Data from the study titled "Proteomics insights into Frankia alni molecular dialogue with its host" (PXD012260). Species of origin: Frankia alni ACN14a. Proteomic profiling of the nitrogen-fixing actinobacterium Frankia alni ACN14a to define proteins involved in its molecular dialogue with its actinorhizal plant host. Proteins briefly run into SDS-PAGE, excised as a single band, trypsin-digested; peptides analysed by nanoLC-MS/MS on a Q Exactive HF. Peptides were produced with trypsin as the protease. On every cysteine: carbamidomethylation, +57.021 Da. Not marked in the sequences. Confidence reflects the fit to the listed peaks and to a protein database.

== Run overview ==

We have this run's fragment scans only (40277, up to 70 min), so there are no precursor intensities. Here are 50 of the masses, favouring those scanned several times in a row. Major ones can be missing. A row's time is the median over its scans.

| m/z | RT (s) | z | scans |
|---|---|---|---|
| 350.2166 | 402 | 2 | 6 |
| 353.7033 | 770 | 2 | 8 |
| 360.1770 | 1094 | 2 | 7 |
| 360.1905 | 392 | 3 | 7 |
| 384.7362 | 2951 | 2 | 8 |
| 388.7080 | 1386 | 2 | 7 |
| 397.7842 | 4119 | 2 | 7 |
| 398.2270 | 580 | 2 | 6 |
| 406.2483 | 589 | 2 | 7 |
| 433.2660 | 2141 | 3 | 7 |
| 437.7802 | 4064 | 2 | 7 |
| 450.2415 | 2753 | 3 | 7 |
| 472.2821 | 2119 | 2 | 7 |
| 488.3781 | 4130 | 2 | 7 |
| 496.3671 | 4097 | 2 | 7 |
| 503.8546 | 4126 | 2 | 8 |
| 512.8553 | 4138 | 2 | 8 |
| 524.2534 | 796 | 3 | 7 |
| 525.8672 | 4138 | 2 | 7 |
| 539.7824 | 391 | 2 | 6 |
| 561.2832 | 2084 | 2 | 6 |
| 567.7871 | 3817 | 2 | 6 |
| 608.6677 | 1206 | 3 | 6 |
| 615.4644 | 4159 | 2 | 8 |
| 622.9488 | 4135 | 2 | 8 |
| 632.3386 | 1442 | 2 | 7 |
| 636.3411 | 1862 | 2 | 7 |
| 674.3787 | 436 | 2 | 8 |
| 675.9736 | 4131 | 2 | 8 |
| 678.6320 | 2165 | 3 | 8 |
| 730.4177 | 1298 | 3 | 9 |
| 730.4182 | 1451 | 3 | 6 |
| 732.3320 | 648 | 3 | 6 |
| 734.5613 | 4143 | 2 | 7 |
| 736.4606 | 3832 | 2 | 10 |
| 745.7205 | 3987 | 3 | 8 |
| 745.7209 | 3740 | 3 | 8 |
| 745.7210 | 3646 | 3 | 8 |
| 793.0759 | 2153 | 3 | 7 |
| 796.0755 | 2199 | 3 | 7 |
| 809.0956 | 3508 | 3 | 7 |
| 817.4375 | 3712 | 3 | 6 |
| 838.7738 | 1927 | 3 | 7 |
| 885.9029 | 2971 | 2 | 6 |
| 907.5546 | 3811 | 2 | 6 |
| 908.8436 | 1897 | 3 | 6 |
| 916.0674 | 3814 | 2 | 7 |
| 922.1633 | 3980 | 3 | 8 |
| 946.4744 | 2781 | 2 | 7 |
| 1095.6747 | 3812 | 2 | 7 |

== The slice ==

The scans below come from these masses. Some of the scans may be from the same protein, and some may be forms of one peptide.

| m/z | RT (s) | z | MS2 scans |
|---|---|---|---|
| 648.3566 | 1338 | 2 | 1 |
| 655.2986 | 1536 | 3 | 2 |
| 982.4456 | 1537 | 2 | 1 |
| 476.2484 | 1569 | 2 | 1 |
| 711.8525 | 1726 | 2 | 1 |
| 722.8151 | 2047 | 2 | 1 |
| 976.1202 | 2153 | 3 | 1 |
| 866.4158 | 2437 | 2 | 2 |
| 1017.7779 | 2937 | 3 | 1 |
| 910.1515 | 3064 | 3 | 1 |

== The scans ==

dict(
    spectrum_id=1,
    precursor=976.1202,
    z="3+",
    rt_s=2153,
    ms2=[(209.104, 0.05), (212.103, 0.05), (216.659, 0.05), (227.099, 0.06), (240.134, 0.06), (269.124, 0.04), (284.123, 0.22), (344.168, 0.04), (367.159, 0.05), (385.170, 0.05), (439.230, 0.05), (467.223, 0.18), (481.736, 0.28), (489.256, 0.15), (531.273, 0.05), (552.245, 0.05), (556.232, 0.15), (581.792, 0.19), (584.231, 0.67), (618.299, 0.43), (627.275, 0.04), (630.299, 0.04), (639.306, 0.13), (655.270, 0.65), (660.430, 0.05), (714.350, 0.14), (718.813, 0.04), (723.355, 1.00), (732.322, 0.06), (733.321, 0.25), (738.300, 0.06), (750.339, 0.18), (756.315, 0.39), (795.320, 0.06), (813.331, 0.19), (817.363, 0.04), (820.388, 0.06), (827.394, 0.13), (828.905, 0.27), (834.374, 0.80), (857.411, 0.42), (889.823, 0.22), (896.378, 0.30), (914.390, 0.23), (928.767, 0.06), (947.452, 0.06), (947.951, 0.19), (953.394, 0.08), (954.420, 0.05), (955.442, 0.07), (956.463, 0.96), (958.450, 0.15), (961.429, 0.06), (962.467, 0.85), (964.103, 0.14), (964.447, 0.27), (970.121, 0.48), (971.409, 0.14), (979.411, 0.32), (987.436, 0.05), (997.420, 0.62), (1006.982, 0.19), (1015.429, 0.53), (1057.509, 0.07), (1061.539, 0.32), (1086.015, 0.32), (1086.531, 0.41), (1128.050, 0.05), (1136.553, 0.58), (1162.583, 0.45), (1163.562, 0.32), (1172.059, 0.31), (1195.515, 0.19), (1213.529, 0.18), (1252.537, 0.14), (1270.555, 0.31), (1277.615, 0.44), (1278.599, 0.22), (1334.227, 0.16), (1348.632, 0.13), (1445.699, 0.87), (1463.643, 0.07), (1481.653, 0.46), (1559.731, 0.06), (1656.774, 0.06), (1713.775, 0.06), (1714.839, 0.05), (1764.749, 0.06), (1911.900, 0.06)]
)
Leading candidate: [Acetyl]-TTSDHATGTTPTGPNPADTVKTDEQWR 99%
Protein: Peptide methionine sulfoxide reductase MsrB (msrB, Q0RJ96)
Assignments: 209.104 [internal HA]; 212.103 [internal PN]; 227.099 [b2-H2O]; 269.124 [internal GPN]; 284.123 [internal PAD]; 344.168 [y2-NH3]; 385.170 [internal PADT]; 467.223 [internal PTGPN]; 481.736 [y7++]; 489.256 [y3]; 531.273 [y8++]; 556.232 [a5]; 581.792 [y9++]; 584.231 [b5]; 618.299 [y4]; 627.275 [a6]; 630.299 [y10-H2O++]; 639.306 [y10++]; 655.270 [b6]; 714.350 [y12-H2O++]; 723.355 [y12++]; 732.322 [b15-H2O++]; 733.321 [y5]; 738.300 [b7-H2O]; 756.315 [b7]; 795.320 [b8-H2O]; 813.331 [b8]; 817.363 [y6-NH3]; 820.388 [y14-NH3++]; 828.905 [y14++]; 834.374 [y6]; 857.411 [y15++]; 896.378 [b9-H2O]; 914.390 [b9]; 947.452 [y17-H2O++]; 947.951 [y17-NH3++]; 956.463 [y17++]; 962.467 [y7]; 970.121 [precursor-H2O+++]; 987.436 [a10]; 997.420 [b10-H2O]; 1006.982 [y18++]; 1015.429 [b10]; 1057.509 [y19++]; 1061.539 [y8]; 1086.015 [y20++]; 1128.050 [y21-NH3++]; 1136.553 [y21++]; 1162.583 [y9]; 1163.562 [y22-NH3++]; 1172.059 [y22++]; 1195.515 [b12-H2O]; 1213.529 [b12]; 1252.537 [b13-H2O]; 1270.555 [b13]; 1277.615 [y10]; 1348.632 [y11]; 1445.699 [y12]; 1463.643 [b15-H2O]; 1481.653 [b15]; 1559.731 [y13]; 1656.774 [y14]; 1764.749 [b18]; 1911.900 [y17]

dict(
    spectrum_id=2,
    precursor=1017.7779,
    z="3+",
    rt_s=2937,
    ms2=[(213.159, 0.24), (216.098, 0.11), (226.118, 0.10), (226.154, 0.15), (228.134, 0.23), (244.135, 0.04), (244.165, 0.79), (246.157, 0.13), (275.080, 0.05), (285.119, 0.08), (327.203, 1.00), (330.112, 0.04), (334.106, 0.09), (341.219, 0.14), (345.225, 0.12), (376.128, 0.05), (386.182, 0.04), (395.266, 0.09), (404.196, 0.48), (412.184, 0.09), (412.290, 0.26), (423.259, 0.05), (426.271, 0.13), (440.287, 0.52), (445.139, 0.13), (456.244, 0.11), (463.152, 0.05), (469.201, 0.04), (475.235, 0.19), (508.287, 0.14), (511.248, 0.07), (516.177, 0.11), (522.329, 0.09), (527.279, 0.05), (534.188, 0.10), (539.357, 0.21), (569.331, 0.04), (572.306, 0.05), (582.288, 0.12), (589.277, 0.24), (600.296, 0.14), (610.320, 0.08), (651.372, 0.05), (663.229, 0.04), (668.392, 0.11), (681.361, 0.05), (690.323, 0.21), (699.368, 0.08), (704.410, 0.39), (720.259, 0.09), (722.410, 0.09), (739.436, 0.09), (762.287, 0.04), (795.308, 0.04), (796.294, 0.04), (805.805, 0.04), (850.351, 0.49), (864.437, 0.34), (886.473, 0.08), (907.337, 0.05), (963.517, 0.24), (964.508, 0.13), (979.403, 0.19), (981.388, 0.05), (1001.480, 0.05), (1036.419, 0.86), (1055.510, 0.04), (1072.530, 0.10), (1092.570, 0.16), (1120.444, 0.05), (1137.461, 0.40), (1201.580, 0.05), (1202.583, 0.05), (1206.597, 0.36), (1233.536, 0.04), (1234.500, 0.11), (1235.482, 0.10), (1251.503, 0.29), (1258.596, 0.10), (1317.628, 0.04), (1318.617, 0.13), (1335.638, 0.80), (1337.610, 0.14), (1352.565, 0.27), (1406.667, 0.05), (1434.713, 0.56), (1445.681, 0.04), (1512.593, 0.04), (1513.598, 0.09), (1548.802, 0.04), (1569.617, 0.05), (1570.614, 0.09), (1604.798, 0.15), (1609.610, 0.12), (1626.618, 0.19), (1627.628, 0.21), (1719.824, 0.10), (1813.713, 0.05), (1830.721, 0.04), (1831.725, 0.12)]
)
Leading candidate: no confident match
A peptide near this m/z would explain some peaks: ATAADGLVENEVCPVYVAR [z=2] - 246.157 [y2]; 345.225 [y3]; 508.287 [y4]; 600.296 [b7]; 699.368 [b8]; 704.410 [y6]; 864.437 [y7]; 1206.597 [y10]; 1335.638 [y11]; 1434.713 [y12]

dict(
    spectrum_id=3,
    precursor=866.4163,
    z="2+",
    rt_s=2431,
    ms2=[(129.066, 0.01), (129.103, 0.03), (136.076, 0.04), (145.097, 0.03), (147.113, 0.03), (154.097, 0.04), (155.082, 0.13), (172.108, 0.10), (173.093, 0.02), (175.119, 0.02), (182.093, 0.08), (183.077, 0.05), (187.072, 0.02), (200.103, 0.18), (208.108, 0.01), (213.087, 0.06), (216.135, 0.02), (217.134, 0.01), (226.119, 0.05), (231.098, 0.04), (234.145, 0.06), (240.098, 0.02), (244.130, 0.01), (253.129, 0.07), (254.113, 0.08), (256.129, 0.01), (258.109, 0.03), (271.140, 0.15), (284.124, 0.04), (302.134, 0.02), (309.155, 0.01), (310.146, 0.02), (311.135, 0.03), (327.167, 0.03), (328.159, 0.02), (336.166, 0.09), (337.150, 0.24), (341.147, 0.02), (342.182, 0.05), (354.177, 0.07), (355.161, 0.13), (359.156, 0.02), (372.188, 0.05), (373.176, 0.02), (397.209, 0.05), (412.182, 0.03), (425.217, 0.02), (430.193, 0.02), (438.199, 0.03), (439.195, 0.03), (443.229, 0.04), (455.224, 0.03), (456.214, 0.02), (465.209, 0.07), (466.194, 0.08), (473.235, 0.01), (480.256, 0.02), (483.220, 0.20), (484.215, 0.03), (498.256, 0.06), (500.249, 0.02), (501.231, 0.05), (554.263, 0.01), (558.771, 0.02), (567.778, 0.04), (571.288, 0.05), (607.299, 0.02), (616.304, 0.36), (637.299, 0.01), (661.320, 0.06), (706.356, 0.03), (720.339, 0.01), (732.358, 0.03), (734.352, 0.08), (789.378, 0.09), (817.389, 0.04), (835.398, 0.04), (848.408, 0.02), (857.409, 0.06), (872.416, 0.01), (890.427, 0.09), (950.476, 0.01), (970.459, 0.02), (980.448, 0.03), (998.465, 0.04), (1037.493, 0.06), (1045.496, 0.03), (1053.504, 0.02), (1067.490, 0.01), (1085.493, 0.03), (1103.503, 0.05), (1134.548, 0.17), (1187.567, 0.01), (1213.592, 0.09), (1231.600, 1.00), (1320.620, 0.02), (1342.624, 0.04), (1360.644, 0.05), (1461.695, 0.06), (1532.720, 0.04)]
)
Leading candidate: QAATEPPFTGAYTYSK 99%
Protein: Peptide methionine sulfoxide reductase MsrB (msrB, Q0RJ96)
Assignments: 129.066 [internal GA]; 129.103 [y1-H2O]; 136.076 [imm Y]; 145.097 [internal AT-CO]; 147.113 [y1]; 155.082 [internal AT-H2O]; 172.108 [a2]; 173.093 [internal AT]; 182.093 [b2-H2O]; 183.077 [b2-NH3]; 200.103 [b2]; 213.087 [internal TE-H2O]; 216.135 [y2-H2O]; 226.119 [internal AAT-H2O]; 231.098 [internal TE]; 234.145 [y2]; 244.130 [internal AAT]; 253.129 [b3-H2O]; 254.113 [b3-NH3]; 271.140 [b3]; 284.124 [internal ATE-H2O]; 302.134 [internal ATE]; 342.182 [internal PPF]; 354.177 [b4-H2O]; 355.161 [b4-NH3]; 372.188 [b4]; 397.209 [y3]; 443.229 [internal PPFT]; 473.235 [a5]; 483.220 [b5-H2O]; 498.256 [y4]; 500.249 [internal PPFTG]; 501.231 [b5]; 558.771 [y10-H2O++]; 567.778 [y10++]; 571.288 [internal PPFTGA]; 607.299 [y11-H2O++]; 616.304 [y11++]; 637.299 [internal PFTGAY]; 661.320 [y5]; 732.358 [y6]; 789.378 [y7]; 857.409 [precursor-H2O++]; 872.416 [y8-H2O]; 890.427 [y8]; 1037.493 [y9]; 1053.504 [b11-H2O]; 1134.548 [y10]; 1213.592 [y11-H2O]; 1231.600 [y11]; 1342.624 [y12-H2O]; 1360.644 [y12]; 1461.695 [y13]; 1532.720 [y14]

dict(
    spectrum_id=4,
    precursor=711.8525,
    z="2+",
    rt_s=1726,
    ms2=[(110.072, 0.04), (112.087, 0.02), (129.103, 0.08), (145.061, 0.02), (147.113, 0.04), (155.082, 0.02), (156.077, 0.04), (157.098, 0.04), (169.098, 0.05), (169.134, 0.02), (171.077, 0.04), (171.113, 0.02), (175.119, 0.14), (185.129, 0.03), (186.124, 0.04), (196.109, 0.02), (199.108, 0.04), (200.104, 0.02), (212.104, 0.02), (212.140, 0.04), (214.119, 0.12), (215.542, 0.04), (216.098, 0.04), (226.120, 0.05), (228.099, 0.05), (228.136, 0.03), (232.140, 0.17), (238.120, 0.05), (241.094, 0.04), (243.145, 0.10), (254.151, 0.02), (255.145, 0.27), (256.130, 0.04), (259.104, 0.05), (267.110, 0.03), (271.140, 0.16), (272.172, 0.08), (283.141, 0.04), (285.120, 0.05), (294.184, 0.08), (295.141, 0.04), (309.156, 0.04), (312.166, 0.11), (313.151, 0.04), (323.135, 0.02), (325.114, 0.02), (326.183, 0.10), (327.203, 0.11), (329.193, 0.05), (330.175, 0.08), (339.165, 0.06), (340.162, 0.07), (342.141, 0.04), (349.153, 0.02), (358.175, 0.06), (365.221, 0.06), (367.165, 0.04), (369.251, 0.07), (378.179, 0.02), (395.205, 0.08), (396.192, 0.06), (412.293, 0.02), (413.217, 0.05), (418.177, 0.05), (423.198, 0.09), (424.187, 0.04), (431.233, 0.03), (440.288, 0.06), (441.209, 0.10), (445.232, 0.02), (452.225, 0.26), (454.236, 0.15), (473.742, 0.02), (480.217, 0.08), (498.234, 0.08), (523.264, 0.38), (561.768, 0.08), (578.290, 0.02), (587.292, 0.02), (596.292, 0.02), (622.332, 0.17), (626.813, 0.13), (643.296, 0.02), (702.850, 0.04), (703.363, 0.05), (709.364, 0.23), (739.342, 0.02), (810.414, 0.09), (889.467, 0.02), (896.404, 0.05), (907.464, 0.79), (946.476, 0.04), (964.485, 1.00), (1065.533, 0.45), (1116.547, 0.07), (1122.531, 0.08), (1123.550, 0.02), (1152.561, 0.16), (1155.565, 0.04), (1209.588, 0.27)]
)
Leading candidate: GGVGSTGPTSVAGYGR 99%
Protein: SAF domain-containing protein (FRAAL1311, Q0RR50)
Assignments: 112.087 [imm R-NH3]; 129.103 [internal GV-CO]; 145.061 [internal GS]; 155.082 [internal GP]; 157.098 [internal GV]; 171.113 [internal VA]; 175.119 [y1]; 186.124 [a3]; 196.109 [b3-H2O]; 199.108 [internal PT]; 214.119 [b3]; 228.136 [internal VAG]; 232.140 [y2]; 238.120 [internal TGP-H2O]; 243.145 [a4]; 256.130 [internal TGP]; 271.140 [b4]; 330.175 [a5]; 340.162 [b5-H2O]; 349.153 [internal AGYG]; 358.175 [b5]; 378.179 [y3-NH3]; 395.205 [y3]; 441.209 [b6-H2O]; 445.232 [y9-H2O++]; 452.225 [y4]; 454.236 [y9++]; 473.742 [y10-H2O++]; 498.234 [b7-H2O]; 523.264 [y5]; 596.292 [y13-H2O++]; 622.332 [y6]; 702.850 [precursor-H2O++]; 709.364 [y7]; 810.414 [y8]; 907.464 [y9]; 946.476 [y10-H2O]; 964.485 [y10]; 1065.533 [y11]; 1152.561 [y12]; 1209.588 [y13]

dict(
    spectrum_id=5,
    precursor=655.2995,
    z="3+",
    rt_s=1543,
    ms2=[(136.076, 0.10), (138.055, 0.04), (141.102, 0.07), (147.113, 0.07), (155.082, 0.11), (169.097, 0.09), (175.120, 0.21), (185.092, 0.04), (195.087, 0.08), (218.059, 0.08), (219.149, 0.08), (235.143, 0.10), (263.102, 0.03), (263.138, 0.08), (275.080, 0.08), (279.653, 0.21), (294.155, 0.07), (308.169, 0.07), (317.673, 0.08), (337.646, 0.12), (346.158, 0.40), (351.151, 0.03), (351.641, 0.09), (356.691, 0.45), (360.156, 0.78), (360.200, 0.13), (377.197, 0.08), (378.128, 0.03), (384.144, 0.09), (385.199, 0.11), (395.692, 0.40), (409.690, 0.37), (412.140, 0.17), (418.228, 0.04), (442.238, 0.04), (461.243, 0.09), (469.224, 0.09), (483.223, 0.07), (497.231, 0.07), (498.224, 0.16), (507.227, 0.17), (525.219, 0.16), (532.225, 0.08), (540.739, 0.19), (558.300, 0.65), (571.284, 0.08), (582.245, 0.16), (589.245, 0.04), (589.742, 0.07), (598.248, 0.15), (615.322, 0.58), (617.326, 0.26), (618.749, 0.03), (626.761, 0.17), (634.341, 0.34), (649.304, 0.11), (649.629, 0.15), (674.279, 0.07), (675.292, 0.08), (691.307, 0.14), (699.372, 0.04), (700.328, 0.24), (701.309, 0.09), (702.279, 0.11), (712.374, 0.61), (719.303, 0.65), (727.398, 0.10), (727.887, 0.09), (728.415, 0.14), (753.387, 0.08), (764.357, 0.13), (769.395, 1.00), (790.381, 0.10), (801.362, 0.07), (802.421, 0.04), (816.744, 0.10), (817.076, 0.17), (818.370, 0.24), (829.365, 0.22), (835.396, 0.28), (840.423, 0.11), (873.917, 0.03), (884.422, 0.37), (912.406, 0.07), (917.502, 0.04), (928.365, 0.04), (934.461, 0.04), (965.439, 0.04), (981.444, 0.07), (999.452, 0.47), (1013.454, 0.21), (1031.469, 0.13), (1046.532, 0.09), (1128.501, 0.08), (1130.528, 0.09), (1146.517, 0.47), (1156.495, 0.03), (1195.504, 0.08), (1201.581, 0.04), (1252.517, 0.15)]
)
Leading candidate: CGGHLGHVFDDGPGPTGQR 99%
Protein: Peptide methionine sulfoxide reductase MsrB (msrB, Q0RJ96)
Assignments: 155.082 [internal GP]; 175.120 [y1]; 195.087 [internal GH]; 218.059 [b2]; 263.102 [internal FD]; 275.080 [b3]; 279.653 [y5++]; 294.155 [internal GHV]; 308.169 [y6++]; 351.151 [b7-H2O++]; 356.691 [y7++]; 360.156 [b7++]; 360.200 [y3]; 378.128 [internal FDD]; 384.144 [a4]; 385.199 [y8++]; 409.690 [b8++]; 412.140 [b4]; 461.243 [y4]; 483.223 [b9++]; 497.231 [a5]; 525.219 [b5]; 540.739 [b10++]; 558.300 [y5]; 582.245 [b6]; 589.245 [b11-H2O++]; 598.248 [b11++]; 615.322 [y6]; 626.761 [b12++]; 649.304 [precursor-H2O+++]; 649.629 [precursor-NH3+++]; 675.292 [b13++]; 691.307 [a7]; 712.374 [y7]; 719.303 [b7]; 769.395 [y8]; 790.381 [a8]; 818.370 [b8]; 873.917 [y17++]; 884.422 [y9]; 965.439 [b9]; 981.444 [y10-H2O]; 999.452 [y10]; 1128.501 [y11-H2O]; 1146.517 [y11]; 1195.504 [b11]; 1252.517 [b12]

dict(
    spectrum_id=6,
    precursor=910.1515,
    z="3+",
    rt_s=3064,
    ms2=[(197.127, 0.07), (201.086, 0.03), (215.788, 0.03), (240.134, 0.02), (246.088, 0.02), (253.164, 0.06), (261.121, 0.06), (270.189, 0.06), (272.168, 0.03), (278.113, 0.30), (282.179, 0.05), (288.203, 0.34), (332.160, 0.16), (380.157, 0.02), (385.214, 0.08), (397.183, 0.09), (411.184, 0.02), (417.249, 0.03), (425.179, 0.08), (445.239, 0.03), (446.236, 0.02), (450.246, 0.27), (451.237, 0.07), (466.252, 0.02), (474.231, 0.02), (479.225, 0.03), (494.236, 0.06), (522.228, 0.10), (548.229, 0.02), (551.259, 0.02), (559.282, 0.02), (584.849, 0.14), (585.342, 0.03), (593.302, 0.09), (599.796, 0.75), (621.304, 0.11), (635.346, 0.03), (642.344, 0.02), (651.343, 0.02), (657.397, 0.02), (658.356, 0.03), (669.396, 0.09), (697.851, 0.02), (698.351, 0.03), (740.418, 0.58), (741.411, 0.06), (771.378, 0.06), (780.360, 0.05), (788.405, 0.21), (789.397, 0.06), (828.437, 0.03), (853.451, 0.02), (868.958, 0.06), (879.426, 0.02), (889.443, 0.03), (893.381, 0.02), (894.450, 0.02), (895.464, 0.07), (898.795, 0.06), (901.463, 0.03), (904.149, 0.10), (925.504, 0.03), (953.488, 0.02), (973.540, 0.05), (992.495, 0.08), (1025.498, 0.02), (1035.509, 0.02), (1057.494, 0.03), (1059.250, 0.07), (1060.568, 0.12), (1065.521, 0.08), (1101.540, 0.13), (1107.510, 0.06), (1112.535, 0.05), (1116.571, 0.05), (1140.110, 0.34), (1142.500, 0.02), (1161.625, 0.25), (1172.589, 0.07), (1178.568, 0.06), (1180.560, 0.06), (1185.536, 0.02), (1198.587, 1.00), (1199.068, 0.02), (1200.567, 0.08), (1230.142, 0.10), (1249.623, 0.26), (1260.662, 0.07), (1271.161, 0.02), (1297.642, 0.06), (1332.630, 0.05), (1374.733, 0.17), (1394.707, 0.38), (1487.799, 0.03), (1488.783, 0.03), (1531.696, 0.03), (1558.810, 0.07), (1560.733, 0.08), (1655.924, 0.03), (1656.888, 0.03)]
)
Leading candidate: LRDLTGATLARPVDAGELVSGADFAGR 90%
Protein: SAF domain-containing protein (FRAAL1311, Q0RR50)
Assignments: 253.164 [b2-NH3]; 270.189 [b2]; 385.214 [b3]; 450.246 [y4]; 584.849 [b11++]; 740.418 [b14++]; 780.360 [y8]; 828.437 [b8]; 868.958 [b17++]; 879.426 [y9]; 894.450 [y18++]; 904.149 [precursor-H2O+++]; 925.504 [b18++]; 992.495 [y10]; 1140.110 [b23++]; 1172.589 [y24++]; 1178.568 [y12]; 1230.142 [y25++]; 1249.623 [y13]; 1560.733 [y16]
Probable co-eluting peptide: GGYFPVPPTDHFTDLR [z=2] - 278.113 [b3]; 288.203 [y2]; 425.179 [b4]; 522.228 [b5]; 621.304 [b6]; 651.343 [y5]; 788.405 [y6]; 1297.642 [y11]; 1394.707 [y12]

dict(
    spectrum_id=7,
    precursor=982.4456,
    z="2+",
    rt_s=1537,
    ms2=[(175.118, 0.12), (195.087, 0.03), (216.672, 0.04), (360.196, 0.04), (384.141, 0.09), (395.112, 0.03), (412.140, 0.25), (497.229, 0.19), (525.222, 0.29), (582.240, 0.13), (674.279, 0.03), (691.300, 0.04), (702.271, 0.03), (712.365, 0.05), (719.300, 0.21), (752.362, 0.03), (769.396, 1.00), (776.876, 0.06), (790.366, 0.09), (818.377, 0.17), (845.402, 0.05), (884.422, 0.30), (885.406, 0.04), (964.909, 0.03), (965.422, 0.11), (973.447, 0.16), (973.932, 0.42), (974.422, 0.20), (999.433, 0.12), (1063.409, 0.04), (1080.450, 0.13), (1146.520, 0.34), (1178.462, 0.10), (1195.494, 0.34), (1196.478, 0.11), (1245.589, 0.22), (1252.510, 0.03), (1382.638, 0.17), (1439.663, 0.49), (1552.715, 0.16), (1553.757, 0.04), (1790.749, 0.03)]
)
Same neutral mass as scan 5, in a different charge state and at about the same time. Shared peaks include that scan's b12, y1, y3, y7, y8, y9, y10 and y11.
Leading candidate: CGGHLGHVFDDGPGPTGQR 99%
Protein: Peptide methionine sulfoxide reductase MsrB (msrB, Q0RJ96)
Assignments: 175.118 [y1]; 195.087 [internal GH]; 360.196 [y3]; 384.141 [a4]; 412.140 [b4]; 497.229 [a5]; 525.222 [b5]; 582.240 [b6]; 712.365 [y7]; 719.300 [b7]; 752.362 [y8-NH3]; 769.396 [y8]; 776.876 [y15++]; 818.377 [b8]; 845.402 [y16++]; 884.422 [y9]; 965.422 [b9]; 973.447 [precursor-H2O++]; 973.932 [precursor-NH3++]; 999.433 [y10]; 1080.450 [b10]; 1146.520 [y11]; 1195.494 [b11]; 1245.589 [y12]; 1252.510 [b12]; 1382.638 [y13]; 1439.663 [y14]

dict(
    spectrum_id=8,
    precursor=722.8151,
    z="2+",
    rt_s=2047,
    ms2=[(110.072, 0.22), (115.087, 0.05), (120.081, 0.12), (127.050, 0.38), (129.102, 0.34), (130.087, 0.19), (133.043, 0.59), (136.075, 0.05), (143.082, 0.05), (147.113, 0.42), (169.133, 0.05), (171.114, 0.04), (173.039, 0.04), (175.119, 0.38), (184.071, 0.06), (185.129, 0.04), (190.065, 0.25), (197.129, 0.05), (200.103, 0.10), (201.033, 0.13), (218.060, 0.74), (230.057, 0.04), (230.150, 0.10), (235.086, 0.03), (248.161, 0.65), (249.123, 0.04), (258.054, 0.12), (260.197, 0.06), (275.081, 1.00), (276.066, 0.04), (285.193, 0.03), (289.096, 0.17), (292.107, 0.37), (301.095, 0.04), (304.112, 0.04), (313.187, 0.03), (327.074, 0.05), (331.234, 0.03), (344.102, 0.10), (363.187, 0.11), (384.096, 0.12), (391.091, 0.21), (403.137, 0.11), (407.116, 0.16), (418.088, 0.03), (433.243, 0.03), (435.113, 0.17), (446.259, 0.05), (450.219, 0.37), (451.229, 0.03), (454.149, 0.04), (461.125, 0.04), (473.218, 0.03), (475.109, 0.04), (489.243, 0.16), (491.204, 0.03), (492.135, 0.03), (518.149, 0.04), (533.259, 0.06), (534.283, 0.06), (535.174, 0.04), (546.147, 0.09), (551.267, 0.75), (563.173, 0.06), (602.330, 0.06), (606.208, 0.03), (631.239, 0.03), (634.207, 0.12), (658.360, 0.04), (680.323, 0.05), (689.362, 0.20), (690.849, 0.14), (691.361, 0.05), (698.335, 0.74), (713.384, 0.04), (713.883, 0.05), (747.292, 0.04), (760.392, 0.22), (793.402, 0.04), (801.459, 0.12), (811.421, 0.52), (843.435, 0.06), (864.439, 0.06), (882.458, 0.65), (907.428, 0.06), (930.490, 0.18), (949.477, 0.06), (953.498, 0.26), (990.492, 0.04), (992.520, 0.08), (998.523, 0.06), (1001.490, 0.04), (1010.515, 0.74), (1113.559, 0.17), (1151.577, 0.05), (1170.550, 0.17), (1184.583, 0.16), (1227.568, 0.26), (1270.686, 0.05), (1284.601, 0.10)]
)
Leading candidate: CGGCGAALFTSDTK 99%
Protein: Peptide methionine sulfoxide reductase MsrB (msrB, Q0RJ96)
Assignments: 115.087 [internal AA-CO]; 120.081 [imm F]; 129.102 [y1-H2O]; 130.087 [y1-NH3]; 133.043 [a1]; 143.082 [internal AA]; 147.113 [y1]; 185.129 [internal AL]; 190.065 [a2]; 200.103 [internal GAA]; 218.060 [b2]; 230.150 [y2-H2O]; 248.161 [y2]; 249.123 [internal FT]; 275.081 [b3]; 289.096 [internal CGA]; 304.112 [internal TSD]; 313.187 [internal GAAL]; 363.187 [y3]; 407.116 [a4]; 433.243 [internal ALFT]; 435.113 [b4]; 450.219 [y4]; 492.135 [b5]; 533.259 [y5-H2O]; 535.174 [a6]; 551.267 [y5]; 563.173 [b6]; 634.207 [b7]; 680.323 [y6-H2O]; 698.335 [y6]; 747.292 [b8]; 793.402 [y7-H2O]; 811.421 [y7]; 864.439 [y8-H2O]; 882.458 [y8]; 953.498 [y9]; 1010.515 [y10]; 1170.550 [y11]; 1227.568 [y12]; 1284.601 [y13]

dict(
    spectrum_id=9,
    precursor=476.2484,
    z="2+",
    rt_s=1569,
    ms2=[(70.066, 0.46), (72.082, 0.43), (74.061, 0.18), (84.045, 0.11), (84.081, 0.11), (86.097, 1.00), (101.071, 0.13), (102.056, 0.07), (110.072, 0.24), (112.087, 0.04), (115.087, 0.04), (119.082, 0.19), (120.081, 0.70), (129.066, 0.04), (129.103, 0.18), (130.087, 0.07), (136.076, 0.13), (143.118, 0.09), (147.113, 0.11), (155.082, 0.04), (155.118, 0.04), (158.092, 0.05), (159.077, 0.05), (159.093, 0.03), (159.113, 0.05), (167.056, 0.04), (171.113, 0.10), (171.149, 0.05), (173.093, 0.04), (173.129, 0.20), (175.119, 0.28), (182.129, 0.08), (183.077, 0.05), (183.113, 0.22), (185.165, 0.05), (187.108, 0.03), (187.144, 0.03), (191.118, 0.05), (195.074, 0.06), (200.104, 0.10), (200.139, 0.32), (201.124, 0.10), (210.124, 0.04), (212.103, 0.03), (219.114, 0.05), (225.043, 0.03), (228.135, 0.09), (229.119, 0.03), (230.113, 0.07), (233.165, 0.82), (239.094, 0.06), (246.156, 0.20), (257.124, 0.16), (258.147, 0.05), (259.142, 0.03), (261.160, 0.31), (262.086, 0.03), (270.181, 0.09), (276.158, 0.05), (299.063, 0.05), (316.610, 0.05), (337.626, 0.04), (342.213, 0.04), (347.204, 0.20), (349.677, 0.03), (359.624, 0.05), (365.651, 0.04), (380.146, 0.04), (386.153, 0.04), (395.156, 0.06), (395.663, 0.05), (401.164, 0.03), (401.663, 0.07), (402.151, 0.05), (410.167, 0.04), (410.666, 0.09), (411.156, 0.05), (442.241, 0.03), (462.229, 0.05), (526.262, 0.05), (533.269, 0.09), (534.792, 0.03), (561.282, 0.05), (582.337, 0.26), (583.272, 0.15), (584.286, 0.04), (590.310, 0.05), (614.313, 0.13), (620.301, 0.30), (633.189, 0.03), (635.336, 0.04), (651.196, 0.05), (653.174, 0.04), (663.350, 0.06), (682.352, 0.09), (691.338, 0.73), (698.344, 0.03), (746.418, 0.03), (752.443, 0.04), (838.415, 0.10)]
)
Leading candidate: LFASADATR 99%
Protein: SAF domain-containing protein (FRAAL1311, Q0RR50)
Assignments: 74.061 [imm T]; 86.097 [imm L/I]; 112.087 [imm R-NH3]; 120.081 [imm F]; 158.092 [y1-NH3]; 175.119 [y1]; 212.103 [internal ASA-H2O]; 230.113 [internal ASA]; 233.165 [a2]; 259.142 [y2-NH3]; 261.160 [b2]; 347.204 [y3]; 462.229 [y4]; 533.269 [y5]; 620.301 [y6]; 691.338 [y7]

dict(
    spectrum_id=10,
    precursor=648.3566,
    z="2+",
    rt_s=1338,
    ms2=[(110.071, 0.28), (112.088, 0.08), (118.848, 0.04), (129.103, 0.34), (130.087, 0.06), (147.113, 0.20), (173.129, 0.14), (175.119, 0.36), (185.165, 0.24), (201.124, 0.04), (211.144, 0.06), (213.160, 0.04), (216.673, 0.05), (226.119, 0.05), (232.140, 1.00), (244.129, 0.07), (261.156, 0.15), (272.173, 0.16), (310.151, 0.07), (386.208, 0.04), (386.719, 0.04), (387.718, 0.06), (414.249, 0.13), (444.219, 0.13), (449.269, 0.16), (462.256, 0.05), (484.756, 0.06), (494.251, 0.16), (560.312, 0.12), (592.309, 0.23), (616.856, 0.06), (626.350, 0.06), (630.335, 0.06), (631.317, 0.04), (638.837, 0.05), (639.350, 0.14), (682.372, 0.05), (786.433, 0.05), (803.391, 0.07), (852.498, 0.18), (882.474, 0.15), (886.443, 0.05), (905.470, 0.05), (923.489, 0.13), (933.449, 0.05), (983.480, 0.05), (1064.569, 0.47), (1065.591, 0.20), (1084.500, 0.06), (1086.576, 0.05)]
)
Leading candidate: TVGRPLVEPDGR 90%
Protein: LysR family transcritional regulator (FRAAL3870, Q0RJ02)
Assignments: 112.088 [imm R-NH3]; 173.129 [a2]; 175.119 [y1]; 185.165 [internal LV-CO]; 201.124 [b2]; 211.144 [internal PL]; 213.160 [internal LV]; 232.140 [y2]; 414.249 [b4]; 444.219 [y4]; 639.350 [precursor-H2O++]; 852.498 [b8]; 882.474 [y8]; 1064.569 [b10]

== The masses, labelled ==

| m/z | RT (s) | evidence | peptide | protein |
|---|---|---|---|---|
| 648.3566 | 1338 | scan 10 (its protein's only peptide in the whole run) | TVGRPLVEPDGR | LysR family transcritional regulator (Q0RJ02) (rests on one peptide) |
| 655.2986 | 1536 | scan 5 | CGGHLGHVFDDGPGPTGQR | msrB |
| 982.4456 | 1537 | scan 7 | CGGHLGHVFDDGPGPTGQR | msrB |
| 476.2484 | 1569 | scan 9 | LFASADATR | SAF domain-containing protein (Q0RR50) |
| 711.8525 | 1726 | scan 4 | GGVGSTGPTSVAGYGR | SAF domain-containing protein (Q0RR50) |
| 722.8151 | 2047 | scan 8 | CGGCGAALFTSDTK | msrB |
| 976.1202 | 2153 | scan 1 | [Acetyl]-TTSDHATGTTPTGPNPADTVKTDEQWR | msrB |
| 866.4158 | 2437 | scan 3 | QAATEPPFTGAYTYSK | msrB |
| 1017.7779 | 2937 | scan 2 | no label | - |
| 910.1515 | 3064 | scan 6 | LRDLTGATLARPVDAGELVSGADFAGR | SAF domain-containing protein (Q0RR50) |

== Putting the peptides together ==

- Scans 1, 3, 5, 7 and 8: 4 peptides of Peptide methionine sulfoxide reductase MsrB (msrB, Q0RJ96). These scans cover residues 2-28, 41-56, 63-76 and 115-133 of its 146 residues.
- Scans 4, 6 and 9: 3 peptides of SAF domain-containing protein (FRAAL1311, Q0RR50). These scans cover residues 51-59, 100-126 and 245-260 of its 260 residues.